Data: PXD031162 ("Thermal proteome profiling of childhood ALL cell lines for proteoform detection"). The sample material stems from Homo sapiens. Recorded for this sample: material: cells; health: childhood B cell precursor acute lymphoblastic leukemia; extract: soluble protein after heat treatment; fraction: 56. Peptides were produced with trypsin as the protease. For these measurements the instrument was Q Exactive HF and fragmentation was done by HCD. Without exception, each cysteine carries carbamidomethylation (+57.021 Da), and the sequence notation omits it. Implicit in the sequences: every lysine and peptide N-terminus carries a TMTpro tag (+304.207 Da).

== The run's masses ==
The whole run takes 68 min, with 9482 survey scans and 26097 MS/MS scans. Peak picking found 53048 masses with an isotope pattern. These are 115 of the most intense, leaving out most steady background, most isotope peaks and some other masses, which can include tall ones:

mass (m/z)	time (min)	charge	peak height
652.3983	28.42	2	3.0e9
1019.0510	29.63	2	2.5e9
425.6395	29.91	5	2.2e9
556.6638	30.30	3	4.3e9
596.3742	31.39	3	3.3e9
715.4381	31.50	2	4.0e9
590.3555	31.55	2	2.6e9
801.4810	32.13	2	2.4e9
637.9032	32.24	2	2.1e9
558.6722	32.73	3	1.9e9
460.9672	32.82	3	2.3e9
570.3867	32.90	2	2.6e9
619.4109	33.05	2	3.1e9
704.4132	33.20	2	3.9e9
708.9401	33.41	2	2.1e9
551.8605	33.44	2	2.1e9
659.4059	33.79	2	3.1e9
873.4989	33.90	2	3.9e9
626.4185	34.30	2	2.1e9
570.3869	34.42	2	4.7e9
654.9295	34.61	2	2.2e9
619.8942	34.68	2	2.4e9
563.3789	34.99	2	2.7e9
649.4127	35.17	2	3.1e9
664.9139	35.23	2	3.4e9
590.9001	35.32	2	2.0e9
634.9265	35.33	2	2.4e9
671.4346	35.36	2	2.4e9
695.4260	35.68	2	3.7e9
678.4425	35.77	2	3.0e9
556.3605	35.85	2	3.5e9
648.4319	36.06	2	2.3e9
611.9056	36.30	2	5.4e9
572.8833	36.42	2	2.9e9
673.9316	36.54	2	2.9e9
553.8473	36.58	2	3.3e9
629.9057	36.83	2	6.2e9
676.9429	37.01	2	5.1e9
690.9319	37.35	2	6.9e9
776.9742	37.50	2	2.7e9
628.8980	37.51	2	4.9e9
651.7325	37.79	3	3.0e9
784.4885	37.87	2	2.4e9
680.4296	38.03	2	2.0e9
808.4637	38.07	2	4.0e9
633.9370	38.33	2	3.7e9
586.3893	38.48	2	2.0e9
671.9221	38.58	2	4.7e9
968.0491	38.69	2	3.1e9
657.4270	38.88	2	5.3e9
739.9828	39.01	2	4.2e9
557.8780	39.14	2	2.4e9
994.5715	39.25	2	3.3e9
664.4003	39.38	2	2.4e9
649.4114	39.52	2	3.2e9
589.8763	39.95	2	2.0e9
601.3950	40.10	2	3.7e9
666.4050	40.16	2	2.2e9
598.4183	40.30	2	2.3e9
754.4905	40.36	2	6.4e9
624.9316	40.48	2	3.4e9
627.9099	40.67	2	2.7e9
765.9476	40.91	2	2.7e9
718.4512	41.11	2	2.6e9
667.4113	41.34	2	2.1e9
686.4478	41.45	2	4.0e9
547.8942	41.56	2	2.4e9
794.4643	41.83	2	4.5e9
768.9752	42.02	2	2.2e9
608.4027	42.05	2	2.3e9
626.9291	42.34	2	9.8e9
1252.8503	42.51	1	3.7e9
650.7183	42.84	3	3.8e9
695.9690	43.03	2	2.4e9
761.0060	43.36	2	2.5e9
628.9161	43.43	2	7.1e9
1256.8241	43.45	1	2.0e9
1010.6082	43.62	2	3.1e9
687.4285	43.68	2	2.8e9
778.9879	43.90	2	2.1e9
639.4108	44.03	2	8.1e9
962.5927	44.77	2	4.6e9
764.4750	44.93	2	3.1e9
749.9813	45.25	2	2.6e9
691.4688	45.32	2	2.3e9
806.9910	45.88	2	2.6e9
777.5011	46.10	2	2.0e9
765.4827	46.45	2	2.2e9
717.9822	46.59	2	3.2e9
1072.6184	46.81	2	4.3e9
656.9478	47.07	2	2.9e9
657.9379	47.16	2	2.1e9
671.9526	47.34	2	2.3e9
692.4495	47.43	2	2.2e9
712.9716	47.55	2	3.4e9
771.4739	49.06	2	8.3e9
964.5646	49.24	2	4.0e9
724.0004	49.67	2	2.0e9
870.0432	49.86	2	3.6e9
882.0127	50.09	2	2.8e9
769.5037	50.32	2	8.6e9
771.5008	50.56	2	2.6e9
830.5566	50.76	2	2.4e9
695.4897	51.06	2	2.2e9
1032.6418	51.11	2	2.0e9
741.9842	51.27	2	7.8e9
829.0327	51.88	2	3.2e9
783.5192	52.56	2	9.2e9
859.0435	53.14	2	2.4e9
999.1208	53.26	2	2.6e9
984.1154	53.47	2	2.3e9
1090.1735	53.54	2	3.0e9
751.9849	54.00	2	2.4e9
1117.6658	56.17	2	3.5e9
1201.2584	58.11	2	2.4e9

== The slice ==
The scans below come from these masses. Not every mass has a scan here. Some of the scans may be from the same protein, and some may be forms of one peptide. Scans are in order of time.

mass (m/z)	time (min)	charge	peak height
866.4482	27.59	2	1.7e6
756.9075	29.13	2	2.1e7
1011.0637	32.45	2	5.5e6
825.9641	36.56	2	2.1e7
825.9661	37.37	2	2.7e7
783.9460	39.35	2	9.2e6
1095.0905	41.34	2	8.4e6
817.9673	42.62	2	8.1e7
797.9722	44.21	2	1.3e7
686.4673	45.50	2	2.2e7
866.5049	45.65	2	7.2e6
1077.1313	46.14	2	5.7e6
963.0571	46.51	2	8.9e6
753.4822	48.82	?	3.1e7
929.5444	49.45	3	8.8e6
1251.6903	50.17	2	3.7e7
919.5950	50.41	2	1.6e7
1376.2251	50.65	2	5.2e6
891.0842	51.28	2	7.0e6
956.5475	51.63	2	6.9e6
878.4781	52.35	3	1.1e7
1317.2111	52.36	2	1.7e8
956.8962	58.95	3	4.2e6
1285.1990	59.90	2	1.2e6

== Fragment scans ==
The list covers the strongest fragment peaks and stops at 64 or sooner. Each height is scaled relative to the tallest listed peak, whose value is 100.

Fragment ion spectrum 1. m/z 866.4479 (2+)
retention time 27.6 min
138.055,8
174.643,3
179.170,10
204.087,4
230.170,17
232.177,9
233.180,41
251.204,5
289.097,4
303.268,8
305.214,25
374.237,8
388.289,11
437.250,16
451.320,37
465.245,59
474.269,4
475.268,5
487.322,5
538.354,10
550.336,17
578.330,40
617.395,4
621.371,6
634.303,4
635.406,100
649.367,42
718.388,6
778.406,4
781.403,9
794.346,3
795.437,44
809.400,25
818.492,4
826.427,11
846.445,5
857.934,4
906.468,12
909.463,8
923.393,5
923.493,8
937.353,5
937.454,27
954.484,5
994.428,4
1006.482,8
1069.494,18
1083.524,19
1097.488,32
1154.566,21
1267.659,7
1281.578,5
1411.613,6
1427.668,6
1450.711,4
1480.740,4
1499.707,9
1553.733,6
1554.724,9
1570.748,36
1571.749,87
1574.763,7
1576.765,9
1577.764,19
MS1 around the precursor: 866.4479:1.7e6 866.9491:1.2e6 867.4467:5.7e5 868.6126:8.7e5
Ion assignments: 451.32 -> y1+; 538.35 -> y2+; 635.41 -> y3+; 795.44 -> y4+; 923.49 -> y5+; 1083.52 -> y6+; 1154.57 -> y7+; 1267.66 -> y8+; 465.25 -> b1+; 578.33 -> b2+; 649.37 -> b3+; 809.40 -> b4+; 937.45 -> b5+; 1097.49 -> b6+; 1281.58 -> b8+; 617.40 -> y3-H2O+; 778.41 -> y4-NH3+; 906.47 -> y5-NH3+; 437.25 -> a1+; 550.34 -> a2+; 621.37 -> a3+; 781.40 -> a4+; 909.46 -> a5+; 1069.49 -> a6+; 857.93 -> precursor-NH3++; 289.10 -> internal-CQ; 305.21 -> tag ion
Best candidate: CIACQCPSK (99%)
Protein: E3 SUMO-protein ligase RanBP2 (RANBP2, P49792)

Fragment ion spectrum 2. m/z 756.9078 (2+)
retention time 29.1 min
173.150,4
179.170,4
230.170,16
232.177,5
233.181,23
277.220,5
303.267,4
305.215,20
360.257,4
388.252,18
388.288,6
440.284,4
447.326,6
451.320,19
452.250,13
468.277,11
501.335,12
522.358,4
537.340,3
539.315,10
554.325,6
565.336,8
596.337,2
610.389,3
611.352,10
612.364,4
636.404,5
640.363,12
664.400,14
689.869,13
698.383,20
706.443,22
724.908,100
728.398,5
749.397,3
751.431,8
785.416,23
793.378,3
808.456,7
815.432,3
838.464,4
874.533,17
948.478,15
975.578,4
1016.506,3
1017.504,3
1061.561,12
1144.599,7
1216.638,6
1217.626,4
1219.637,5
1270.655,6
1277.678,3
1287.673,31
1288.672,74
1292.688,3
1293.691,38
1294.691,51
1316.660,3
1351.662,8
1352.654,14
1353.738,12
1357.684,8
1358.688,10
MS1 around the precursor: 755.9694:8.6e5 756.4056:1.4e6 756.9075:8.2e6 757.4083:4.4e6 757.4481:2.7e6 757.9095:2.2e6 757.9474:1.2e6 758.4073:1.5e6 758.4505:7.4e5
Ion assignments: 451.32 -> y1+; 611.35 -> y2+; 698.38 -> y3+; 785.42 -> y4+; 948.48 -> y5+; 1061.56 -> y6+; 452.25 -> b1+; 565.34 -> b2+; 728.40 -> b3+; 815.43 -> b4+; 501.34 -> b2-CH4SO+; 664.40 -> b3-CH4SO+; 751.43 -> b4-CH4SO+; 838.46 -> b5-CH4SO+; 537.34 -> a2+; 724.91 -> precursor-CH4SO++; 305.22 -> tag ion
Best candidate: M[+15.9949]LYSSCK (99%)
Protein: Twinfilin-2 (TWF2, Q6IBS0) (or a close relative)
Apparently also in the isolation window: YATPAPSAK, 2+, precursor 757.45. Ions: 522.36 -> y2+; 539.32 -> b2+; 640.36 -> b3+; 706.44 -> y4+; 808.46 -> b5+; 874.53 -> y6+; 975.58 -> y7+

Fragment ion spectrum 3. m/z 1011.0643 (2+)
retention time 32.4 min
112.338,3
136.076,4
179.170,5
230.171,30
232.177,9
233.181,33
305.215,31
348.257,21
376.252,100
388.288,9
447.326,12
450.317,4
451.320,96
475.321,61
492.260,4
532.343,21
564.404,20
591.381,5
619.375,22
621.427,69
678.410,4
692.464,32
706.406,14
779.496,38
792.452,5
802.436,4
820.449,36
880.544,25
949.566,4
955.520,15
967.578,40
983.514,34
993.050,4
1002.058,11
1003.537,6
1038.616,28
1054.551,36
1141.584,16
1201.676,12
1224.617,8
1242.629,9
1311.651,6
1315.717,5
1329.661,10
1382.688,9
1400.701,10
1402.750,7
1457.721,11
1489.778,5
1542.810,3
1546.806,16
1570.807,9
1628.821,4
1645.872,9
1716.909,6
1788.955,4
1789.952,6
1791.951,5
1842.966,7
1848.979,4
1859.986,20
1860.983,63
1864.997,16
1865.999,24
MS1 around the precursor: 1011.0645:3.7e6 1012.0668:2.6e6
Ion assignments: 451.32 -> y1+; 564.40 -> y2+; 621.43 -> y3+; 692.46 -> y4+; 779.50 -> y5+; 880.54 -> y6+; 967.58 -> y7+; 1038.62 -> y8+; 1201.68 -> y9+; 1315.72 -> y10+; 1402.75 -> y11+; 1489.78 -> y12+; 1546.81 -> y13+; 1645.87 -> y14+; 376.25 -> b1+; 475.32 -> b2+; 532.34 -> b3+; 619.38 -> b4+; 706.41 -> b5+; 820.45 -> b6+; 983.51 -> b7+; 1054.55 -> b8+; 1141.58 -> b9+; 1242.63 -> b10+; 1329.66 -> b11+; 1400.70 -> b12+; 1457.72 -> b13+; 1570.81 -> b14+; 949.57 -> y7-H2O+; 802.44 -> b6-H2O+; 1224.62 -> b10-H2O+; 1311.65 -> b11-H2O+; 1382.69 -> b12-H2O+; 348.26 -> a1+; 447.33 -> a2+; 591.38 -> a4+; 678.41 -> a5+; 792.45 -> a6+; 955.52 -> a7+; 1542.81 -> a14+; 1002.06 -> precursor-H2O++; 136.08 -> Imm-Y; 305.22 -> tag ion
Best candidate: AVGSSNYASTSAGLK (99%)
Protein: BRISC complex subunit Abraxas 2 (ABRAXAS2, Q15018)

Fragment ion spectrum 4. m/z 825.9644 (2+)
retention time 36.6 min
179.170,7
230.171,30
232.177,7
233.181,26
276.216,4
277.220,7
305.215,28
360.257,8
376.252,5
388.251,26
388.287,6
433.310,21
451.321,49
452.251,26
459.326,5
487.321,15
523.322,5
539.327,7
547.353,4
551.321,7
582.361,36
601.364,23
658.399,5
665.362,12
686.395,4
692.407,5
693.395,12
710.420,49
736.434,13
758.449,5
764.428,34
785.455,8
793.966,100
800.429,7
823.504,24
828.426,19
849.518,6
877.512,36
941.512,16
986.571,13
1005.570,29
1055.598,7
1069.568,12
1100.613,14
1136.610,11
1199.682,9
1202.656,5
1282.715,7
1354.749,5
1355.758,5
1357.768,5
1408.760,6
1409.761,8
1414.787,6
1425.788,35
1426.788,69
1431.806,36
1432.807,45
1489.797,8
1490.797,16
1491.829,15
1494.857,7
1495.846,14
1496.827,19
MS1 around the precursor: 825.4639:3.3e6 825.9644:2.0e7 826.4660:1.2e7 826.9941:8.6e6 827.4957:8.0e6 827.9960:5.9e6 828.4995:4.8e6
Ion assignments: 451.32 -> y1+; 582.36 -> y2+; 710.42 -> y3+; 823.50 -> y4+; 986.57 -> y5+; 1100.61 -> y6+; 1199.68 -> y7+; 452.25 -> b1+; 551.32 -> b2+; 665.36 -> b3+; 828.43 -> b4+; 941.51 -> b5+; 1069.57 -> b6+; 433.31 -> y1-H2O+; 692.41 -> y3-H2O+; 693.40 -> y3-NH3+; 487.32 -> b2-CH4SO+; 601.36 -> b3-CH4SO+; 764.43 -> b4-CH4SO+; 877.51 -> b5-CH4SO+; 1005.57 -> b6-CH4SO+; 1136.61 -> b7-CH4SO+; 523.32 -> a2+; 800.43 -> a4+; 793.97 -> precursor-CH4SO++; 305.22 -> tag ion
Best candidate: M[+15.9949]VNYIQMK (99%)
Protein: Twinfilin-2 (TWF2, Q6IBS0)

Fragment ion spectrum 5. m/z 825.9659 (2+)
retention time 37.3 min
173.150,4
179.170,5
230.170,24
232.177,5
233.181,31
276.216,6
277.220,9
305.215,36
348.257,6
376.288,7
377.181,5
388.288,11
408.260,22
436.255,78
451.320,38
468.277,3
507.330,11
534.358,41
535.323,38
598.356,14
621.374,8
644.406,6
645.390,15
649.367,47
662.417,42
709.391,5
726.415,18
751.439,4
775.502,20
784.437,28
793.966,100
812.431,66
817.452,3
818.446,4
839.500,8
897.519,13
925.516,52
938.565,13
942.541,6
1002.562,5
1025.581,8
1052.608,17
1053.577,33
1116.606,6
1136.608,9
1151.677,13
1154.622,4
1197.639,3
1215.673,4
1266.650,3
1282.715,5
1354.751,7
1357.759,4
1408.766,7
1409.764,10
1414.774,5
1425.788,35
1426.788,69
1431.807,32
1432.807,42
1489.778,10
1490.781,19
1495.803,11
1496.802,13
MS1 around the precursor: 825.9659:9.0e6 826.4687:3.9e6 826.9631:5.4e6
Ion assignments: 451.32 -> y1+; 598.36 -> y2+; 726.42 -> y3+; 839.50 -> y4+; 1002.56 -> y5+; 1116.61 -> y6+; 1215.67 -> y7+; 436.26 -> b1+; 535.32 -> b2+; 649.37 -> b3+; 812.43 -> b4+; 925.52 -> b5+; 1053.58 -> b6+; 534.36 -> y2-CH4SO+; 662.42 -> y3-CH4SO+; 709.39 -> y3-NH3+; 775.50 -> y4-CH4SO+; 938.57 -> y5-CH4SO+; 1052.61 -> y6-CH4SO+; 1151.68 -> y7-CH4SO+; 1136.61 -> b7-CH4SO+; 408.26 -> a1+; 507.33 -> a2+; 621.37 -> a3+; 784.44 -> a4+; 897.52 -> a5+; 1025.58 -> a6+; 793.97 -> precursor-CH4SO++; 817.45 -> precursor-NH3++; 377.18 -> internal-VNY; 305.22 -> tag ion
Best candidate: MVNYIQM[+15.9949]K (99%)
Protein: Twinfilin-2 (TWF2, Q6IBS0)

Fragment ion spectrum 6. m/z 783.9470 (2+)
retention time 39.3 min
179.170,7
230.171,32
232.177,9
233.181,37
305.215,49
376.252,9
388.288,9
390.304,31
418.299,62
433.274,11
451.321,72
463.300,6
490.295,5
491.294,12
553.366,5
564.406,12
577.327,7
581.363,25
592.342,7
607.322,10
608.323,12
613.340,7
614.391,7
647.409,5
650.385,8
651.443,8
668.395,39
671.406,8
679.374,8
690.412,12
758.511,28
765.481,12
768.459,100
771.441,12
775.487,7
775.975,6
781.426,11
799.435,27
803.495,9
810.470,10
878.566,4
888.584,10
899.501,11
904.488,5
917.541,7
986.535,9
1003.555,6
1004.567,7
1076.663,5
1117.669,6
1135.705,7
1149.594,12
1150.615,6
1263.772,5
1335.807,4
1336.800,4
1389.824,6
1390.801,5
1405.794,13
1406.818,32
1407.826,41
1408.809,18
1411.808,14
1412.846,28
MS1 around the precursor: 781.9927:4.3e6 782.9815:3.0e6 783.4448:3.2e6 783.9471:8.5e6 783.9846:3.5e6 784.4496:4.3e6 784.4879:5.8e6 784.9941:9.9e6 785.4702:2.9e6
Ion assignments: 451.32 -> y1+; 614.39 -> y2+; 671.41 -> y3+; 768.46 -> y4+; 899.50 -> y5+; 986.54 -> y6+; 1149.59 -> y7+; 418.30 -> b1+; 581.36 -> b2+; 668.40 -> b3+; 799.44 -> b4+; 650.39 -> b3-H2O+; 781.43 -> b4-H2O+; 390.30 -> a1+; 553.37 -> a2+; 771.44 -> a4+; 305.22 -> tag ion
Best candidate: IYSMPGYK (99%)
Protein: Twinfilin-2 (TWF2, Q6IBS0)

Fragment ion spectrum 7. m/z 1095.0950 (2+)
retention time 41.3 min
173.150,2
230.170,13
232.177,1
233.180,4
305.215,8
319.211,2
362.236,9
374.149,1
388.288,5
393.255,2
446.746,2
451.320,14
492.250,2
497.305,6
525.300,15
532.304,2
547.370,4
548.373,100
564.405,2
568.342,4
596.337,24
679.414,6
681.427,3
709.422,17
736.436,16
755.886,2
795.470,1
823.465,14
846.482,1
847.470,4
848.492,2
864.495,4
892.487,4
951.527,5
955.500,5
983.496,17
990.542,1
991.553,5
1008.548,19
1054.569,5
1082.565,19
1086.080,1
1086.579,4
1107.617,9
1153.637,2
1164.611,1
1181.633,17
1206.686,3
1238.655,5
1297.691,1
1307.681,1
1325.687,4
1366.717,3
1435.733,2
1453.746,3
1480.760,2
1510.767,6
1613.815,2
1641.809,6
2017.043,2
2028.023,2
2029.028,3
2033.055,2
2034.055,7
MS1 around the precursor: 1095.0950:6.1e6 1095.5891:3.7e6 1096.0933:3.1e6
Ion assignments: 451.32 -> y1+; 548.37 -> y2+; 679.41 -> y3+; 736.44 -> y4+; 864.50 -> y5+; 951.53 -> y6+; 1008.55 -> y7+; 1107.62 -> y8+; 1206.69 -> y9+; 1366.72 -> y10+; 1480.76 -> y11+; 362.24 -> b1+; 525.30 -> b2+; 596.34 -> b3+; 709.42 -> b4+; 823.47 -> b5+; 983.50 -> b6+; 1082.57 -> b7+; 1181.63 -> b8+; 1238.66 -> b9+; 1325.69 -> b10+; 1453.75 -> b11+; 1510.77 -> b12+; 1641.81 -> b13+; 847.47 -> y5-NH3+; 990.54 -> y7-H2O+; 1164.61 -> b8-NH3+; 1307.68 -> b10-H2O+; 1435.73 -> b11-H2O+; 497.31 -> a2+; 568.34 -> a3+; 681.43 -> a4+; 795.47 -> a5+; 955.50 -> a6+; 1054.57 -> a7+; 1153.64 -> a8+; 1297.69 -> a10+; 1613.82 -> a13+; 1086.08 -> precursor-H2O++; 1086.58 -> precursor-NH3++; 374.15 -> internal-NCV; 305.22 -> tag ion
Best candidate: GYALNCVVGSQGMPK (99%)
Protein: T-complex protein 1 subunit alpha (TCP1, P17987)

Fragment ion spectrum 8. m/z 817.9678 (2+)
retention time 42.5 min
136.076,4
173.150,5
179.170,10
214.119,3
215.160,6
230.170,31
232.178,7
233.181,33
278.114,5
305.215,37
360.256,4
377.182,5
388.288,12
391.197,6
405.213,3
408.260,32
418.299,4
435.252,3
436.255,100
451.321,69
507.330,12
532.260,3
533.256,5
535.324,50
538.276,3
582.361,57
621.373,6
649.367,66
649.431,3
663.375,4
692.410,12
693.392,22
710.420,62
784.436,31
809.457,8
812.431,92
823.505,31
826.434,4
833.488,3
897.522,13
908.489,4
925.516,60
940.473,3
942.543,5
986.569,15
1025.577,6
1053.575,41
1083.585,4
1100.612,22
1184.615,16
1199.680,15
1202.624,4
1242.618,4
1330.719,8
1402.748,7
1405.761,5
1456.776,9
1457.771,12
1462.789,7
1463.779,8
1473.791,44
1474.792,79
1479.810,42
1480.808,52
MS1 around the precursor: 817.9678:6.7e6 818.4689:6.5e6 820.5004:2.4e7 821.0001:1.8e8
Against scan 4, the neutral mass is about 15.99 Da lighter. Shared peaks include scan 4's y1+, y2+, y3+, y4+, y5+, y6+ and y7+. Moved by the same mass: that scan's b1+ to 436.26, b2+ to 535.32, b3+ to 649.37, b4+ to 812.43, b5+ to 925.52.
Ion assignments: 451.32 -> y1+; 582.36 -> y2+; 710.42 -> y3+; 823.51 -> y4+; 986.57 -> y5+; 1100.61 -> y6+; 1199.68 -> y7+; 436.26 -> b1+; 535.32 -> b2+; 649.37 -> b3+; 812.43 -> b4+; 925.52 -> b5+; 1053.58 -> b6+; 1184.62 -> b7+; 692.41 -> y3-H2O+; 693.39 -> y3-NH3+; 1083.59 -> y6-NH3+; 908.49 -> b5-NH3+; 408.26 -> a1+; 507.33 -> a2+; 621.37 -> a3+; 784.44 -> a4+; 897.52 -> a5+; 1025.58 -> a6+; 809.46 -> precursor-NH3++; 214.12 -> internal-VN; 278.11 -> internal-NY; 377.18 -> internal-VNY; 391.20 -> internal-NYI; 405.21 -> internal-YIQ; 136.08 -> Imm-Y; 305.22 -> tag ion
Best candidate: MVNYIQMK (99%)
Protein: Twinfilin-2 (TWF2, Q6IBS0)

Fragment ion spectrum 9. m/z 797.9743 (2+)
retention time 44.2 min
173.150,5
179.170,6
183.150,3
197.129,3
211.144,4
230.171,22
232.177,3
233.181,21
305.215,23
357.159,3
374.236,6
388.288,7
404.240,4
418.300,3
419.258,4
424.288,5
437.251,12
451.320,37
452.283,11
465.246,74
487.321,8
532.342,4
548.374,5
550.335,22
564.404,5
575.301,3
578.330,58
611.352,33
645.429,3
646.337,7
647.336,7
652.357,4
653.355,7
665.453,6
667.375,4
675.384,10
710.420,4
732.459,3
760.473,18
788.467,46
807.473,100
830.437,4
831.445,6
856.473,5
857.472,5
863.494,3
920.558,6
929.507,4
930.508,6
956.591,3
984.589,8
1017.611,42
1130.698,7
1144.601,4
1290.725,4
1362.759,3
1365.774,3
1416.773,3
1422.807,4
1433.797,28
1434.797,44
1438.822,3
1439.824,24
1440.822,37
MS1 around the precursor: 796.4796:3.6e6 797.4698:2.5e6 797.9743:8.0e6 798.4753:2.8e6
Ion assignments: 451.32 -> y1+; 611.35 -> y2+; 710.42 -> y3+; 807.47 -> y4+; 404.24 -> y4++; 920.56 -> y5+; 1017.61 -> y6+; 1130.70 -> y7+; 465.25 -> b1+; 578.33 -> b2+; 675.38 -> b3+; 788.47 -> b4+; 984.59 -> b6+; 437.25 -> a1+; 550.34 -> a2+; 760.47 -> a4+; 956.59 -> a6+; 183.15 -> internal-LP-CO; 197.13 -> internal-PV; 211.14 -> internal-LP; 357.16 -> internal-PVC; 305.22 -> tag ion
Best candidate: CLPLPVCK (99%)
Protein: E3 SUMO-protein ligase RanBP2 (RANBP2, P49792) (or a close relative)

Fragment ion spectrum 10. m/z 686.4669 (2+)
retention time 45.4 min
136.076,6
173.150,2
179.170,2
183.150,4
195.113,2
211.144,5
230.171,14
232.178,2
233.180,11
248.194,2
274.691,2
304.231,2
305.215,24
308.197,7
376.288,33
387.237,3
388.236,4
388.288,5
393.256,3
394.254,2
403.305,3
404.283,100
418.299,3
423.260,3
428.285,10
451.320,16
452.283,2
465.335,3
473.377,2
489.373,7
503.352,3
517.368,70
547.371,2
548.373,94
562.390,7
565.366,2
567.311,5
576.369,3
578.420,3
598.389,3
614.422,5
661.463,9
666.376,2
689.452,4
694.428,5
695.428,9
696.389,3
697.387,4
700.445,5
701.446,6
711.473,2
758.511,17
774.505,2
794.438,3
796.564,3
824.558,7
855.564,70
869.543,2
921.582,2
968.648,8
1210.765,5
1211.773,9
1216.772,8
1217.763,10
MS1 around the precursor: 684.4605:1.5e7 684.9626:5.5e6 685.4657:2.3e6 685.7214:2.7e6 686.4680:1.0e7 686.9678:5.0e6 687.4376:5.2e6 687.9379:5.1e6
Ion assignments: 451.32 -> y1+; 548.37 -> y2+; 661.46 -> y3+; 758.51 -> y4+; 855.56 -> y5+; 428.29 -> y5++; 968.65 -> y6+; 404.28 -> b1+; 517.37 -> b2+; 614.42 -> b3+; 711.47 -> b4+; 824.56 -> b5+; 376.29 -> a1+; 489.37 -> a2+; 796.56 -> a5+; 183.15 -> internal-LP-CO; 195.11 -> internal-PP; 211.14 -> internal-LP; 308.20 -> internal-LPP; 305.22 -> tag ion
Best candidate: VLPPLPK (98%)
Protein: Muscleblind-like protein 1 (MBNL1, Q9NR56) (or a close relative)

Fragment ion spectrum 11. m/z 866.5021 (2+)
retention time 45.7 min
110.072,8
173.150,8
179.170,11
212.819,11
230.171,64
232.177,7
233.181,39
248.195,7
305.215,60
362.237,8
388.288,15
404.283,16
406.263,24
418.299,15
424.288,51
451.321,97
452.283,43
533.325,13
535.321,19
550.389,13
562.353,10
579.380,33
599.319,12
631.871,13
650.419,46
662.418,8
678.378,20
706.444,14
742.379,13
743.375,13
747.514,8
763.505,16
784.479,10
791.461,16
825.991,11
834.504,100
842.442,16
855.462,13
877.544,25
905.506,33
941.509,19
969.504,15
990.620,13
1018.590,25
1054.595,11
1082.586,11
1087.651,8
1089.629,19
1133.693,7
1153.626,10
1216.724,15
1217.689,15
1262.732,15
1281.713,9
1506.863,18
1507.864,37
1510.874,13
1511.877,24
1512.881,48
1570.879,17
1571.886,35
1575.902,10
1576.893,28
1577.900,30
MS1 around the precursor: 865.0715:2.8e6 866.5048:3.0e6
Ion assignments: 451.32 -> y1+; 579.38 -> y2+; 650.42 -> y3+; 763.51 -> y4+; 877.54 -> y5+; 990.62 -> y6+; 1133.69 -> y7+; 452.28 -> b1+; 599.32 -> b2+; 742.38 -> b3+; 855.46 -> b4+; 969.50 -> b5+; 1082.59 -> b6+; 1153.63 -> b7+; 562.35 -> y2-NH3+; 1216.72 -> y8-CH4SO+; 535.32 -> b2-CH4SO+; 678.38 -> b3-CH4SO+; 791.46 -> b4-CH4SO+; 905.51 -> b5-CH4SO+; 1018.59 -> b6-CH4SO+; 1089.63 -> b7-CH4SO+; 1217.69 -> b8-CH4SO+; 424.29 -> a1+; 941.51 -> a5+; 1054.60 -> a6+; 834.50 -> precursor-CH4SO++; 305.22 -> tag ion
Best candidate: FM[+15.9949]E[+14.0157]LNLAQK (90%)
Protein: Prefoldin subunit 3 (VBP1, P61758)

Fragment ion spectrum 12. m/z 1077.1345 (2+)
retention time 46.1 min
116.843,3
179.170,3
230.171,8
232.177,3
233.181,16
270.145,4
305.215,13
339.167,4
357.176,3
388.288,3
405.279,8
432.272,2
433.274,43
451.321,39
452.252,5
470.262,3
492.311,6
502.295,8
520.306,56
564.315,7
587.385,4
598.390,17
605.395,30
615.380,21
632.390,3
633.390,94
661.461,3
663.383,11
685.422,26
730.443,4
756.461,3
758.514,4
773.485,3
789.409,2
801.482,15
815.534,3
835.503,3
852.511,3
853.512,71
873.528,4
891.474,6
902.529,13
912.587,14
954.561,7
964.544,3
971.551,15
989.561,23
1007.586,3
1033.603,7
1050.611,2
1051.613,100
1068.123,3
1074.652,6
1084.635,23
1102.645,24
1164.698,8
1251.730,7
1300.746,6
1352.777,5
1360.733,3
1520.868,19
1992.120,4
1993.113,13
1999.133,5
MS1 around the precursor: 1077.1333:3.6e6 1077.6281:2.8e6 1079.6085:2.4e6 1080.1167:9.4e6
Ion assignments: 451.32 -> y1+; 598.39 -> y2+; 685.42 -> y3+; 756.46 -> y4+; 853.51 -> y5+; 954.56 -> y6+; 1051.61 -> y7+; 1164.70 -> y8+; 1251.73 -> y9+; 1352.78 -> y10+; 1520.87 -> y12+; 433.27 -> b1+; 520.31 -> b2+; 633.39 -> b3+; 730.44 -> b4+; 801.48 -> b5+; 902.53 -> b6+; 989.56 -> b7+; 1102.65 -> b8+; 1300.75 -> b10+; 835.50 -> y5-H2O+; 1033.60 -> y7-H2O+; 502.30 -> b2-H2O+; 615.38 -> b3-H2O+; 971.55 -> b7-H2O+; 1084.64 -> b8-H2O+; 405.28 -> a1+; 492.31 -> a2+; 605.40 -> a3+; 773.49 -> a5+; 1074.65 -> a8+; 1068.12 -> precursor-H2O++; 270.15 -> internal-PAT; 357.18 -> internal-PATS; 470.26 -> internal-PATSI; 305.22 -> tag ion
Best candidate: QSLPATSIPTPASFK (90%)
Protein: E3 SUMO-protein ligase RanBP2 (RANBP2, P49792)

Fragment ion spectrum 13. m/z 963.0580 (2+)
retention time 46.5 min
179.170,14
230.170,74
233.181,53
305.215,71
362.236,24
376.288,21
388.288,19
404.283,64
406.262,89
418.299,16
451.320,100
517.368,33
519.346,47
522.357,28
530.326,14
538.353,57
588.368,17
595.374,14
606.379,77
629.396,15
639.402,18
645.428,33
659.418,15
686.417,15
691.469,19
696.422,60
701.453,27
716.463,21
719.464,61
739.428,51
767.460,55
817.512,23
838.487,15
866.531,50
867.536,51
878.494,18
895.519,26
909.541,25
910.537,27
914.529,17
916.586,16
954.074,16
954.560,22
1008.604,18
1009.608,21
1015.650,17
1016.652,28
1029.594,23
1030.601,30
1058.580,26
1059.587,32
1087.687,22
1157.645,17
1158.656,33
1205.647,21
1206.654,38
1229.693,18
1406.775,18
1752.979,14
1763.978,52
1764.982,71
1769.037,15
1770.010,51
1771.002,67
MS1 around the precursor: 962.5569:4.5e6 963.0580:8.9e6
Ion assignments: 451.32 -> y1+; 538.35 -> y2+; 639.40 -> y3+; 696.42 -> y4+; 767.46 -> y5+; 895.52 -> y6+; 1058.58 -> y7+; 1205.65 -> y8+; 406.26 -> b1+; 519.35 -> b2+; 606.38 -> b3+; 719.46 -> b4+; 866.53 -> b5+; 1029.59 -> b6+; 1157.65 -> b7+; 878.49 -> y6-NH3+; 588.37 -> b3-H2O+; 701.45 -> b4-H2O+; 691.47 -> a4+; 305.22 -> tag ion; 867.54 -> b5+ M+1; 1030.60 -> b6+ M+1; 1059.59 -> y7+ M+1; 1158.66 -> b7+ M+1; 1206.65 -> y8+ M+1
Best candidate: TLSIFYQAGTSK at M+1 (99%)
Protein: Neurofibromin (NF1, P21359)

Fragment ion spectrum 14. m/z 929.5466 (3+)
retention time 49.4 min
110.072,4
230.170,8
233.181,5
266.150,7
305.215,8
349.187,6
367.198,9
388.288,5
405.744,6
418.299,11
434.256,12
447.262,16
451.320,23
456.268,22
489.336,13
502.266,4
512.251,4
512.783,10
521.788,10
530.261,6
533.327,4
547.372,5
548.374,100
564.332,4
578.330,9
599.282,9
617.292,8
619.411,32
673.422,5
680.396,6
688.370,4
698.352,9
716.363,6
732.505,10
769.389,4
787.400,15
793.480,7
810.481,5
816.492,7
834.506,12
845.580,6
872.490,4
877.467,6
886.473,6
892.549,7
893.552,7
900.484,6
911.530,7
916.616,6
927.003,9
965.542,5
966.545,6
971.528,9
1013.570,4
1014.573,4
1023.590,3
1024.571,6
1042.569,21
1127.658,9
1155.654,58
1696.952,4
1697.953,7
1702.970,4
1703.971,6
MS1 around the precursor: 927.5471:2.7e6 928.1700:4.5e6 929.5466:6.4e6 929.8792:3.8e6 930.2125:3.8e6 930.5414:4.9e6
Ion assignments: 451.32 -> y1+; 548.37 -> y2+; 619.41 -> y3+; 845.58 -> y5+; 916.62 -> y6+; 816.49 -> y13++; 418.30 -> b1+; 489.34 -> b2+; 673.42 -> b4+; 810.48 -> b5+; 405.74 -> b5++; 911.53 -> b6+; 456.27 -> b6++; 1042.57 -> b7+; 521.79 -> b7++; 1155.65 -> b8+; 578.33 -> b8++; 886.47 -> b14++; 971.53 -> b16++; 447.26 -> b6-H2O++; 512.78 -> b7-H2O++; 877.47 -> b14-H2O++; 927.00 -> b15-H2O++; 1014.57 -> a7+; 1127.66 -> a8+; 266.15 -> internal-PPA; 367.20 -> internal-PPAT; 530.26 -> internal-PPATY; 617.29 -> internal-PPATYS; 110.07 -> Imm-H; 305.22 -> tag ion
Best candidate: IAPSHTMIPPATYSVALLAPK (99%)
Protein: Biorientation of chromosomes in cell division protein 1-like 1 (BOD1L1, Q8NFC6)

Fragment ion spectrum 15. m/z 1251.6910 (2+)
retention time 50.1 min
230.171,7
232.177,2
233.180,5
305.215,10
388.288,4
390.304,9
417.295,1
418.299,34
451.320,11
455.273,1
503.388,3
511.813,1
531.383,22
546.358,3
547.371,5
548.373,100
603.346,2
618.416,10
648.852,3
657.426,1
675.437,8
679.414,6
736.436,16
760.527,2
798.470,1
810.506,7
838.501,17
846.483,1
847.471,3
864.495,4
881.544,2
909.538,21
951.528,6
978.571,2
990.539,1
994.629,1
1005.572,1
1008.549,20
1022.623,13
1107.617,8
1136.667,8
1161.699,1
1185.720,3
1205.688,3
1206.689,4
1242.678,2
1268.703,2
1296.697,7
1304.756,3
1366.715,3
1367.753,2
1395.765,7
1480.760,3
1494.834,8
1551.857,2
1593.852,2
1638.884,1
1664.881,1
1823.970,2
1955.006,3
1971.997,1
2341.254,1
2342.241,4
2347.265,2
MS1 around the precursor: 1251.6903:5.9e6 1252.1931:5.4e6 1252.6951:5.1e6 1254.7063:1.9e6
Compared with scan 7, the neutral mass is about 313.19 Da heavier. Shared peaks include that scan's y4+, y5+, y6+, y7+, y8+, y9+, y10+ and y11+. Shifted by that mass: that scan's b1+ to 675.44 (b4+ here), b2+ to 838.50 (b5+ here), b3+ to 909.54 (b6+ here), b4+ to 1022.62 (b7+ here), b5+ to 1136.67 (b8+ here).
Ion assignments: 451.32 -> y1+; 548.37 -> y2+; 679.41 -> y3+; 736.44 -> y4+; 864.50 -> y5+; 951.53 -> y6+; 1008.55 -> y7+; 1107.62 -> y8+; 1206.69 -> y9+; 1366.72 -> y10+; 1480.76 -> y11+; 1593.85 -> y12+; 1664.88 -> y13+; 1972.00 -> y16+; 418.30 -> b1+; 531.38 -> b2+; 618.42 -> b3+; 675.44 -> b4+; 838.50 -> b5+; 909.54 -> b6+; 1022.62 -> b7+; 1136.67 -> b8+; 1296.70 -> b9+; 1395.77 -> b10+; 1494.83 -> b11+; 1551.86 -> b12+; 1638.88 -> b13+; 1823.97 -> b15+; 1955.01 -> b16+; 847.47 -> y5-NH3+; 990.54 -> y7-H2O+; 657.43 -> b4-H2O+; 390.30 -> a1+; 503.39 -> a2+; 810.51 -> a5+; 881.54 -> a6+; 994.63 -> a7+; 1268.70 -> a9+; 1242.68 -> precursor-H2O++; 305.22 -> tag ion
Best candidate: LISGYALNCVVGSQGMPK (99%)
Protein: T-complex protein 1 subunit alpha (TCP1, P17987)

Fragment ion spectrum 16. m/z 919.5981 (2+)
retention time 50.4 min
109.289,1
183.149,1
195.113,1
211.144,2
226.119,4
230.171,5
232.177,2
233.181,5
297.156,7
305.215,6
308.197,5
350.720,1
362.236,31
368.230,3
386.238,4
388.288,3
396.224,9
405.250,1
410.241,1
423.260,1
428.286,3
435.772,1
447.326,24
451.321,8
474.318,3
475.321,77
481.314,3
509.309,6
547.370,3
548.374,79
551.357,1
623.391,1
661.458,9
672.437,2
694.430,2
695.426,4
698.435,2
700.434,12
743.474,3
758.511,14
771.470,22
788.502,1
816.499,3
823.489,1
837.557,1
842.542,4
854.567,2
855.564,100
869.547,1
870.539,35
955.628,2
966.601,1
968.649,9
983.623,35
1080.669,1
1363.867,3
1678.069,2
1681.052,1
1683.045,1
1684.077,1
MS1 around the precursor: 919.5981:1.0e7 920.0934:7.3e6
Against scan 10, the neutral mass is about 466.26 Da heavier. Recurring here: scan 10's y1+, y2+, y3+, y4+, y5+ and y6+. Moved by the same mass: that scan's b1+ to 870.54 (b6+ here), b2+ to 983.62 (b7+ here), b3+ to 1080.67 (b8+ here).
Ion assignments: 451.32 -> y1+; 548.37 -> y2+; 661.46 -> y3+; 758.51 -> y4+; 855.56 -> y5+; 968.65 -> y6+; 1363.87 -> y10+; 362.24 -> b1+; 475.32 -> b2+; 700.43 -> b4+; 771.47 -> b5+; 870.54 -> b6+; 983.62 -> b7+; 1080.67 -> b8+; 966.60 -> b7-NH3+; 447.33 -> a2+; 672.44 -> a4+; 743.47 -> a5+; 842.54 -> a6+; 955.63 -> a7+; 183.15 -> internal-IP-CO; 195.11 -> internal-PP; 211.14 -> internal-IP; 226.12 -> internal-PQ; 297.16 -> internal-PQA; 308.20 -> internal-LPP; 396.22 -> internal-PQAV; 405.25 -> internal-PPLP; 410.24 -> internal-IPQA; 509.31 -> internal-PQAVL; 305.22 -> tag ion
Best candidate: GIPQAVLPPLPK (90%)
Protein: Muscleblind-like protein 1 (MBNL1, Q9NR56)

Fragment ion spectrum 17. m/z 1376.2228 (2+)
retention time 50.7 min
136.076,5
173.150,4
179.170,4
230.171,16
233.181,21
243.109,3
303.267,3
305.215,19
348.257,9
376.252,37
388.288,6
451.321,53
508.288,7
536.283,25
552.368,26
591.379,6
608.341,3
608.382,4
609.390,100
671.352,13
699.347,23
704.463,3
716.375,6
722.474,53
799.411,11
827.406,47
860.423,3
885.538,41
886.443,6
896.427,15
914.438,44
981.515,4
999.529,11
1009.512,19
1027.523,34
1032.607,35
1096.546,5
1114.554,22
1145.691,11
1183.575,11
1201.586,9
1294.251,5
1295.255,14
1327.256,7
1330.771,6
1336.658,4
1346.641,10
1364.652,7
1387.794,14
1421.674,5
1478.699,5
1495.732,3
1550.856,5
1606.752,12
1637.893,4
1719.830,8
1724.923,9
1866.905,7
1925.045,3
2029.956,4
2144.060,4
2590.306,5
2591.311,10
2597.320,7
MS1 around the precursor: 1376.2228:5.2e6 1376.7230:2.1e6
Ion assignments: 451.32 -> y1+; 552.37 -> y2+; 609.39 -> y3+; 722.47 -> y4+; 885.54 -> y5+; 1032.61 -> y6+; 1145.69 -> y7+; 1330.77 -> y9+; 1387.79 -> y10+; 1550.86 -> y11+; 1637.89 -> y12+; 1724.92 -> y13+; 1925.05 -> y15+; 376.25 -> b1+; 536.28 -> b2+; 699.35 -> b3+; 827.41 -> b4+; 914.44 -> b5+; 1027.52 -> b6+; 1114.55 -> b7+; 1201.59 -> b8+; 1364.65 -> b9+; 1421.67 -> b10+; 1478.70 -> b11+; 1606.75 -> b12+; 1719.83 -> b13+; 1866.91 -> b14+; 2029.96 -> b15+; 591.38 -> y3-H2O+; 704.46 -> y4-H2O+; 896.43 -> b5-H2O+; 1009.51 -> b6-H2O+; 1096.55 -> b7-H2O+; 1183.58 -> b8-H2O+; 1346.64 -> b9-H2O+; 348.26 -> a1+; 508.29 -> a2+; 671.35 -> a3+; 799.41 -> a4+; 886.44 -> a5+; 999.53 -> a6+; 1336.66 -> a9+; 243.11 -> internal-GGQ; 136.08 -> Imm-Y; 305.22 -> tag ion
Best candidate: ACYQSISSYGGQIFYLGTK (99%)
Protein: Vacuolar protein sorting-associated protein 8 homolog (VPS8, Q8N3P4)

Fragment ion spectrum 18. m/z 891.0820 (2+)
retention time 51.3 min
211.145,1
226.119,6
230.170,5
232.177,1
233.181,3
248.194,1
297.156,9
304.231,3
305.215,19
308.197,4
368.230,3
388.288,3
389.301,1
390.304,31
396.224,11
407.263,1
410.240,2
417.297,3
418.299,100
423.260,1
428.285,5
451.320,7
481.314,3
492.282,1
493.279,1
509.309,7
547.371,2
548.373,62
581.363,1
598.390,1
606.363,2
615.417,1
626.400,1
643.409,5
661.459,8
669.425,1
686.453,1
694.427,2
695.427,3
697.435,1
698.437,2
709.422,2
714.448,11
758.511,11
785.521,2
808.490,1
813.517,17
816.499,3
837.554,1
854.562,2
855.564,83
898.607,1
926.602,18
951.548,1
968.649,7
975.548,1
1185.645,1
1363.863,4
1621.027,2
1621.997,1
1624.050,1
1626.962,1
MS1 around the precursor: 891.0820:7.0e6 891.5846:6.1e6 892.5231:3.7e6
Compared with scan 16, this peptide measures about 57.03 Da lighter. Recurring here: scan 16's y1+, y2+, y3+, y4+, y5+, y6+ and y10+. Shifted by that mass: scan 16's b2+ to 418.30 (b1+ here), b4+ to 643.41 (b3+ here), b5+ to 714.45 (b4+ here), b6+ to 813.52 (b5+ here), b7+ to 926.60 (b6+ here).
Ion assignments: 451.32 -> y1+; 548.37 -> y2+; 661.46 -> y3+; 758.51 -> y4+; 855.56 -> y5+; 428.29 -> y5++; 968.65 -> y6+; 1363.86 -> y10+; 418.30 -> b1+; 643.41 -> b3+; 714.45 -> b4+; 813.52 -> b5+; 926.60 -> b6+; 390.30 -> a1+; 615.42 -> a3+; 686.45 -> a4+; 785.52 -> a5+; 898.61 -> a6+; 211.15 -> internal-LP; 226.12 -> internal-PQ; 297.16 -> internal-PQA; 308.20 -> internal-LPP; 396.22 -> internal-PQAV; 407.26 -> internal-VLPP; 509.31 -> internal-PQAVL; 606.36 -> internal-PQAVLP; 305.22 -> tag ion
Best candidate: IPQAVLPPLPK (99%)
Protein: Muscleblind-like protein 1 (MBNL1, Q9NR56)

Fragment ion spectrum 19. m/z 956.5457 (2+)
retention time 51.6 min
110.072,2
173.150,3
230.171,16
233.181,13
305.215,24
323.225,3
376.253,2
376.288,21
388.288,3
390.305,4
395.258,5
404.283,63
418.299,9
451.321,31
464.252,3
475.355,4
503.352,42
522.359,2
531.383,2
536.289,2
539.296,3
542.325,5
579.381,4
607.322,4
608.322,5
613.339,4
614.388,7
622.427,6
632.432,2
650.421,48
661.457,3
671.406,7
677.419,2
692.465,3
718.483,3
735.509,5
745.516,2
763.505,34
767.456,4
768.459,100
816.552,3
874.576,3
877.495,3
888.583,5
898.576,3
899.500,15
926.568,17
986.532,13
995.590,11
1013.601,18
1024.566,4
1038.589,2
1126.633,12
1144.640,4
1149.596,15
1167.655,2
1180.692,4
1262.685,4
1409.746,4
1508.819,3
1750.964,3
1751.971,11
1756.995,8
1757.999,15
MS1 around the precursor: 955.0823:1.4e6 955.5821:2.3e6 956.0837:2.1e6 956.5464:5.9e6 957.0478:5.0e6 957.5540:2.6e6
Against scan 6, the neutral mass is about 345.20 Da heavier. Shared peaks include that scan's y1+, y2+, y3+, y4+, y5+, y6+ and y7+. Shifted by that mass: that scan's b1+ to 763.51 (b4+ here), b2+ to 926.57 (b5+ here), b3+ to 1013.60 (b6+ here), b4+ to 1144.64 (b7+ here).
Ion assignments: 451.32 -> y1+; 614.39 -> y2+; 671.41 -> y3+; 768.46 -> y4+; 899.50 -> y5+; 986.53 -> y6+; 1149.60 -> y7+; 1262.69 -> y8+; 1409.75 -> y9+; 1508.82 -> y10+; 404.28 -> b1+; 503.35 -> b2+; 650.42 -> b3+; 763.51 -> b4+; 926.57 -> b5+; 1013.60 -> b6+; 1144.64 -> b7+; 995.59 -> b6-H2O+; 1126.63 -> b7-H2O+; 376.29 -> a1+; 475.36 -> a2+; 622.43 -> a3+; 735.51 -> a4+; 898.58 -> a5+; 305.22 -> tag ion
Best candidate: VVFIYSMPGYK (99%)
Protein: Twinfilin-2 (TWF2, Q6IBS0)

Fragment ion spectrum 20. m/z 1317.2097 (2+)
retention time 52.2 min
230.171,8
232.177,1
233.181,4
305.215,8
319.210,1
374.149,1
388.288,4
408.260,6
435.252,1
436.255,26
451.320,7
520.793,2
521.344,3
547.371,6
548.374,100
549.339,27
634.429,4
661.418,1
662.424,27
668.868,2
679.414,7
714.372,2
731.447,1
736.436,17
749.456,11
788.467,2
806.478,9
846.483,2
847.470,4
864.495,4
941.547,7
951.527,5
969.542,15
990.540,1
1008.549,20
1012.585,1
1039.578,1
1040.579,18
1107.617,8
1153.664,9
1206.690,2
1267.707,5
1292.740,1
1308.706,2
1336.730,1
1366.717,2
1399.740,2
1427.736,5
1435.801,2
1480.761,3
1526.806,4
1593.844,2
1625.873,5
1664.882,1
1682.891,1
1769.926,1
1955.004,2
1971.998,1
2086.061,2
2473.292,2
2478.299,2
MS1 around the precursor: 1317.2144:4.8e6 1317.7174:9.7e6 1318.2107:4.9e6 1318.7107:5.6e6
Compared with scan 15, the neutral mass is about 131.04 Da heavier. The peaks in common include that scan's y7+, y8+, y9+, y10+, y11+, y12+, y13+ and y16+. Shifted by that mass: that scan's b1+ to 549.34 (b2+ here), b2+ to 662.42 (b3+ here), b3+ to 749.46 (b4+ here), b4+ to 806.48 (b5+ here), b5+ to 969.54 (b6+ here).
Ion assignments: 451.32 -> y1+; 548.37 -> y2+; 679.41 -> y3+; 736.44 -> y4+; 864.50 -> y5+; 951.53 -> y6+; 1008.55 -> y7+; 1107.62 -> y8+; 1206.69 -> y9+; 1366.72 -> y10+; 1480.76 -> y11+; 1593.84 -> y12+; 1664.88 -> y13+; 1972.00 -> y16+; 436.26 -> b1+; 549.34 -> b2+; 662.42 -> b3+; 749.46 -> b4+; 806.48 -> b5+; 969.54 -> b6+; 1040.58 -> b7+; 1153.66 -> b8+; 1267.71 -> b9+; 1427.74 -> b10+; 1526.81 -> b11+; 1625.87 -> b12+; 1682.89 -> b13+; 1769.93 -> b14+; 1955.00 -> b16+; 2086.06 -> b17+; 847.47 -> y5-NH3+; 990.54 -> y7-H2O+; 731.45 -> b4-H2O+; 788.47 -> b5-H2O+; 408.26 -> a1+; 521.34 -> a2+; 634.43 -> a3+; 941.55 -> a6+; 1012.59 -> a7+; 1399.74 -> a10+; 1308.71 -> precursor-NH3++; 374.15 -> internal-NCV; 305.22 -> tag ion
Best candidate: MLISGYALNCVVGSQGMPK (99%)
Protein: T-complex protein 1 subunit alpha (TCP1, P17987)

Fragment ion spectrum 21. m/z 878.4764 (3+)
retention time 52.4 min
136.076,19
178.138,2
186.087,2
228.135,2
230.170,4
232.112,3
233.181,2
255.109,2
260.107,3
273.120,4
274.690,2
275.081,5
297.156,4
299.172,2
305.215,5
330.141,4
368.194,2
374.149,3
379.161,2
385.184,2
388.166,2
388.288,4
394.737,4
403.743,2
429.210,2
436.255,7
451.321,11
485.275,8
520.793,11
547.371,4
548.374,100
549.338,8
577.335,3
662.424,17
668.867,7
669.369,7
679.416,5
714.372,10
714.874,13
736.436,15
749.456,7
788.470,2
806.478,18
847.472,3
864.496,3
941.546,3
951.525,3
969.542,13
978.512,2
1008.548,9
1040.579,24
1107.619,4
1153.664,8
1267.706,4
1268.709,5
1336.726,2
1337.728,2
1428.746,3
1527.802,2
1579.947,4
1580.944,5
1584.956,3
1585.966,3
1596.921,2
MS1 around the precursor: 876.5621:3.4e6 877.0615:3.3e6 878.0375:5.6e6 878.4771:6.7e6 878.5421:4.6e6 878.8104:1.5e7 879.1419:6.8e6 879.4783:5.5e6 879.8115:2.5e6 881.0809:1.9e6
Same neutral mass as scan 20, in a different charge state and at about the same time. The peaks in common include that scan's y1+, y2+, y3+, y4+, y5+, y6+, y7+ and y8+.
Ion assignments: 451.32 -> y1+; 548.37 -> y2+; 274.69 -> y2++; 679.42 -> y3+; 736.44 -> y4+; 864.50 -> y5+; 951.53 -> y6+; 1008.55 -> y7+; 1107.62 -> y8+; 436.26 -> b1+; 549.34 -> b2+; 662.42 -> b3+; 749.46 -> b4+; 806.48 -> b5+; 969.54 -> b6+; 1040.58 -> b7+; 1153.66 -> b8+; 1267.71 -> b9+; 847.47 -> y5-NH3+; 788.47 -> b5-H2O+; 941.55 -> a6+; 186.09 -> internal-QG; 228.14 -> internal-LN; 232.11 -> internal-CV-CO; 255.11 -> internal-GSQ-H2O; 260.11 -> internal-CV; 273.12 -> internal-GSQ; 275.08 -> internal-NC; 299.17 -> internal-ALN; 330.14 -> internal-GSQG; 374.15 -> internal-NCV; 379.16 -> internal-SGYA; 388.17 -> internal-LNC; 136.08 -> Imm-Y; 305.22 -> tag ion; 1268.71 -> b9+ M+1
Best candidate: MLISGYALNCVVGSQGMPK (99%)
Protein: T-complex protein 1 subunit alpha (TCP1, P17987)

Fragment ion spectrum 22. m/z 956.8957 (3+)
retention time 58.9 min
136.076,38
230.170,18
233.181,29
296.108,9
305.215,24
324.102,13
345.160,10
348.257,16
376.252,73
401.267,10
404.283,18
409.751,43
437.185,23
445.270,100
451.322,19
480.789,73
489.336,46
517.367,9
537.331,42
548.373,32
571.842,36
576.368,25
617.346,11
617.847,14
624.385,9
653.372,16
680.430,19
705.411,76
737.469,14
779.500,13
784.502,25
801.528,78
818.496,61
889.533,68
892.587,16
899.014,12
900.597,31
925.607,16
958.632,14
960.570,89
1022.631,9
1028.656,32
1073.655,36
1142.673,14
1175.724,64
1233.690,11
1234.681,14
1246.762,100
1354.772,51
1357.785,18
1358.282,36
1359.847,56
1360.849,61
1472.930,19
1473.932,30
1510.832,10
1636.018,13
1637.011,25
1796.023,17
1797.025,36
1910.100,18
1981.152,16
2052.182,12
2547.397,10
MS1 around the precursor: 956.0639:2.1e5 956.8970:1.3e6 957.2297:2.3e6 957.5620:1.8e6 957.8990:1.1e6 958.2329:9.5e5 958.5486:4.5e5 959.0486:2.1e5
Ion assignments: 451.32 -> y1+; 548.37 -> y2+; 801.53 -> y4+; 401.27 -> y4++; 900.60 -> y5+; 1028.66 -> y6+; 1175.72 -> y7+; 1246.76 -> y8+; 1359.85 -> y9+; 680.43 -> y9++; 1472.93 -> y10+; 1796.02 -> y12+; 376.25 -> b1+; 489.34 -> b2+; 576.37 -> b3+; 705.41 -> b4+; 818.50 -> b5+; 889.53 -> b6+; 960.57 -> b7+; 1073.66 -> b8+; 1233.69 -> b9+; 784.50 -> y4-NH3+; 348.26 -> a1+; 296.11 -> internal-CY-CO; 324.10 -> internal-CY; 345.16 -> internal-ALC; 437.19 -> internal-LCY; 136.08 -> Imm-Y; 305.22 -> tag ion; 1360.85 -> y9+ M+1; 1473.93 -> y10+ M+1; 1797.03 -> y12+ M+1
Best candidate: ALSELAALCYLIAFQVPRPK (99%)
Protein: E3 SUMO-protein ligase RanBP2 (RANBP2, P49792) (or a close relative)

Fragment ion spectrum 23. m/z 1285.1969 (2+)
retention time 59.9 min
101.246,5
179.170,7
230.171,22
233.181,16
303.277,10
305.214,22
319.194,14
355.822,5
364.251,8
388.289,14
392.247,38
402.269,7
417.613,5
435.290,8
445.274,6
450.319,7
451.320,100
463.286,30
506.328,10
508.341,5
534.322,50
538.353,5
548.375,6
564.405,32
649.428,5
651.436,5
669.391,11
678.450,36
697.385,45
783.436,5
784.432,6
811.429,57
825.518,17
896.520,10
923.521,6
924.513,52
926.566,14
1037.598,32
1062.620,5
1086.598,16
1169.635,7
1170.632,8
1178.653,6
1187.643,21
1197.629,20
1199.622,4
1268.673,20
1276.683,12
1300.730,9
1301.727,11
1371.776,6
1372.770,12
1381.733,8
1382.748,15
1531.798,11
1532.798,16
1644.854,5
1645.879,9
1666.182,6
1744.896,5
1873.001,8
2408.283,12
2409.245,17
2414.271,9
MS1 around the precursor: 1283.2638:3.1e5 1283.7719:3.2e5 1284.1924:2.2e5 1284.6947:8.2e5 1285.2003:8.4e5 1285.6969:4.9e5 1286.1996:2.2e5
Ion assignments: 451.32 -> y1+; 564.41 -> y2+; 678.45 -> y3+; 825.52 -> y4+; 926.57 -> y5+; 1086.60 -> y6+; 1187.64 -> y7+; 1300.73 -> y8+; 1371.78 -> y9+; 1531.80 -> y10+; 392.25 -> b1+; 463.29 -> b2+; 534.32 -> b3+; 697.39 -> b4+; 811.43 -> b5+; 924.51 -> b6+; 1037.60 -> b7+; 1197.63 -> b8+; 1268.67 -> b9+; 1169.64 -> y7-H2O+; 445.27 -> b2-H2O+; 364.25 -> a1+; 435.29 -> a2+; 506.33 -> a3+; 669.39 -> a4+; 783.44 -> a5+; 896.52 -> a6+; 305.21 -> tag ion; 784.43 -> a5+ M+1; 1170.63 -> y7-H2O+ M+1; 1301.73 -> y8+ M+1; 1372.77 -> y9+ M+1; 1532.80 -> y10+ M+1
Best candidate: SAAYNLLCALTCTFNLK at M+1 (99%)
Protein: Neurofibromin (NF1, P21359)

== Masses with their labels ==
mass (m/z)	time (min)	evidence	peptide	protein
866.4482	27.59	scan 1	CIACQCPSK	RANBP2
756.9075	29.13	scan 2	M[+15.9949]LYSSCK	TWF2 (or a close relative)
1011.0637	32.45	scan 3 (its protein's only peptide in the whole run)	AVGSSNYASTSAGLK	ABRAXAS2 (rests on one peptide)
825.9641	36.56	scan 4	M[+15.9949]VNYIQMK	TWF2
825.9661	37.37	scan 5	MVNYIQM[+15.9949]K	TWF2
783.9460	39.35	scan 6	IYSMPGYK	TWF2
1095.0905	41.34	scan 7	GYALNCVVGSQGMPK	TCP1
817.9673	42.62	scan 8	MVNYIQMK	TWF2
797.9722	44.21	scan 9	CLPLPVCK	RANBP2 (or a close relative)
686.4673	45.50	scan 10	VLPPLPK	MBNL1 (or a close relative)
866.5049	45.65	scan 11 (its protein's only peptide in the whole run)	FM[+15.9949]E[+14.0157]LNLAQK	VBP1 (rests on one peptide)
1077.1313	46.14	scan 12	QSLPATSIPTPASFK	RANBP2
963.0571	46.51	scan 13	TLSIFYQAGTSK at M+1	NF1
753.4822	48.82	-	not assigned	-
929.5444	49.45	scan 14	IAPSHTMIPPATYSVALLAPK	BOD1L1
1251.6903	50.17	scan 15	LISGYALNCVVGSQGMPK	TCP1
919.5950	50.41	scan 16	GIPQAVLPPLPK	MBNL1
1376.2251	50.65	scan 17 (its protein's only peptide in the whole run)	ACYQSISSYGGQIFYLGTK	VPS8 (rests on one peptide)
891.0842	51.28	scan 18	IPQAVLPPLPK	MBNL1
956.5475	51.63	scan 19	VVFIYSMPGYK	TWF2
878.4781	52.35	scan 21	MLISGYALNCVVGSQGMPK	TCP1
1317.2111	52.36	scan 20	MLISGYALNCVVGSQGMPK	TCP1
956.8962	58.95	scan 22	ALSELAALCYLIAFQVPRPK	RANBP2 (or a close relative)
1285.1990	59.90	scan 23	SAAYNLLCALTCTFNLK at M+1	NF1

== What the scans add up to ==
- Scans 1, 9, 12 and 22: 4 peptides of E3 SUMO-protein ligase RanBP2 (RANBP2, P49792). These scans cover residues 311-330, 514-521, 1508-1522 and 1744-1752 of its 3224 residues. 2 of the peptides could also come from a close relative.
- Scans 2, 4, 5, 6, 8 and 19: 4 peptides of Twinfilin-2 (TWF2, Q6IBS0). These scans cover residues 197-204, 253-263 and 270-276 of its 349 residues. 1 of the peptides could also come from a close relative.
- Scans 7, 15, 20 and 21: 3 peptides of T-complex protein 1 subunit alpha (TCP1, P17987). These scans cover residues 209-227 of its 556 residues.
- Scans 10, 16 and 18: 3 peptides of Muscleblind-like protein 1 (MBNL1, Q9NR56). These scans cover residues 288-299 of its 388 residues. 1 of the peptides could also come from a close relative.
- Scans 13 and 23: 2 peptides of Neurofibromin (NF1, P21359). These scans cover residues 1589-1600 and 1871-1887 of its 2839 residues.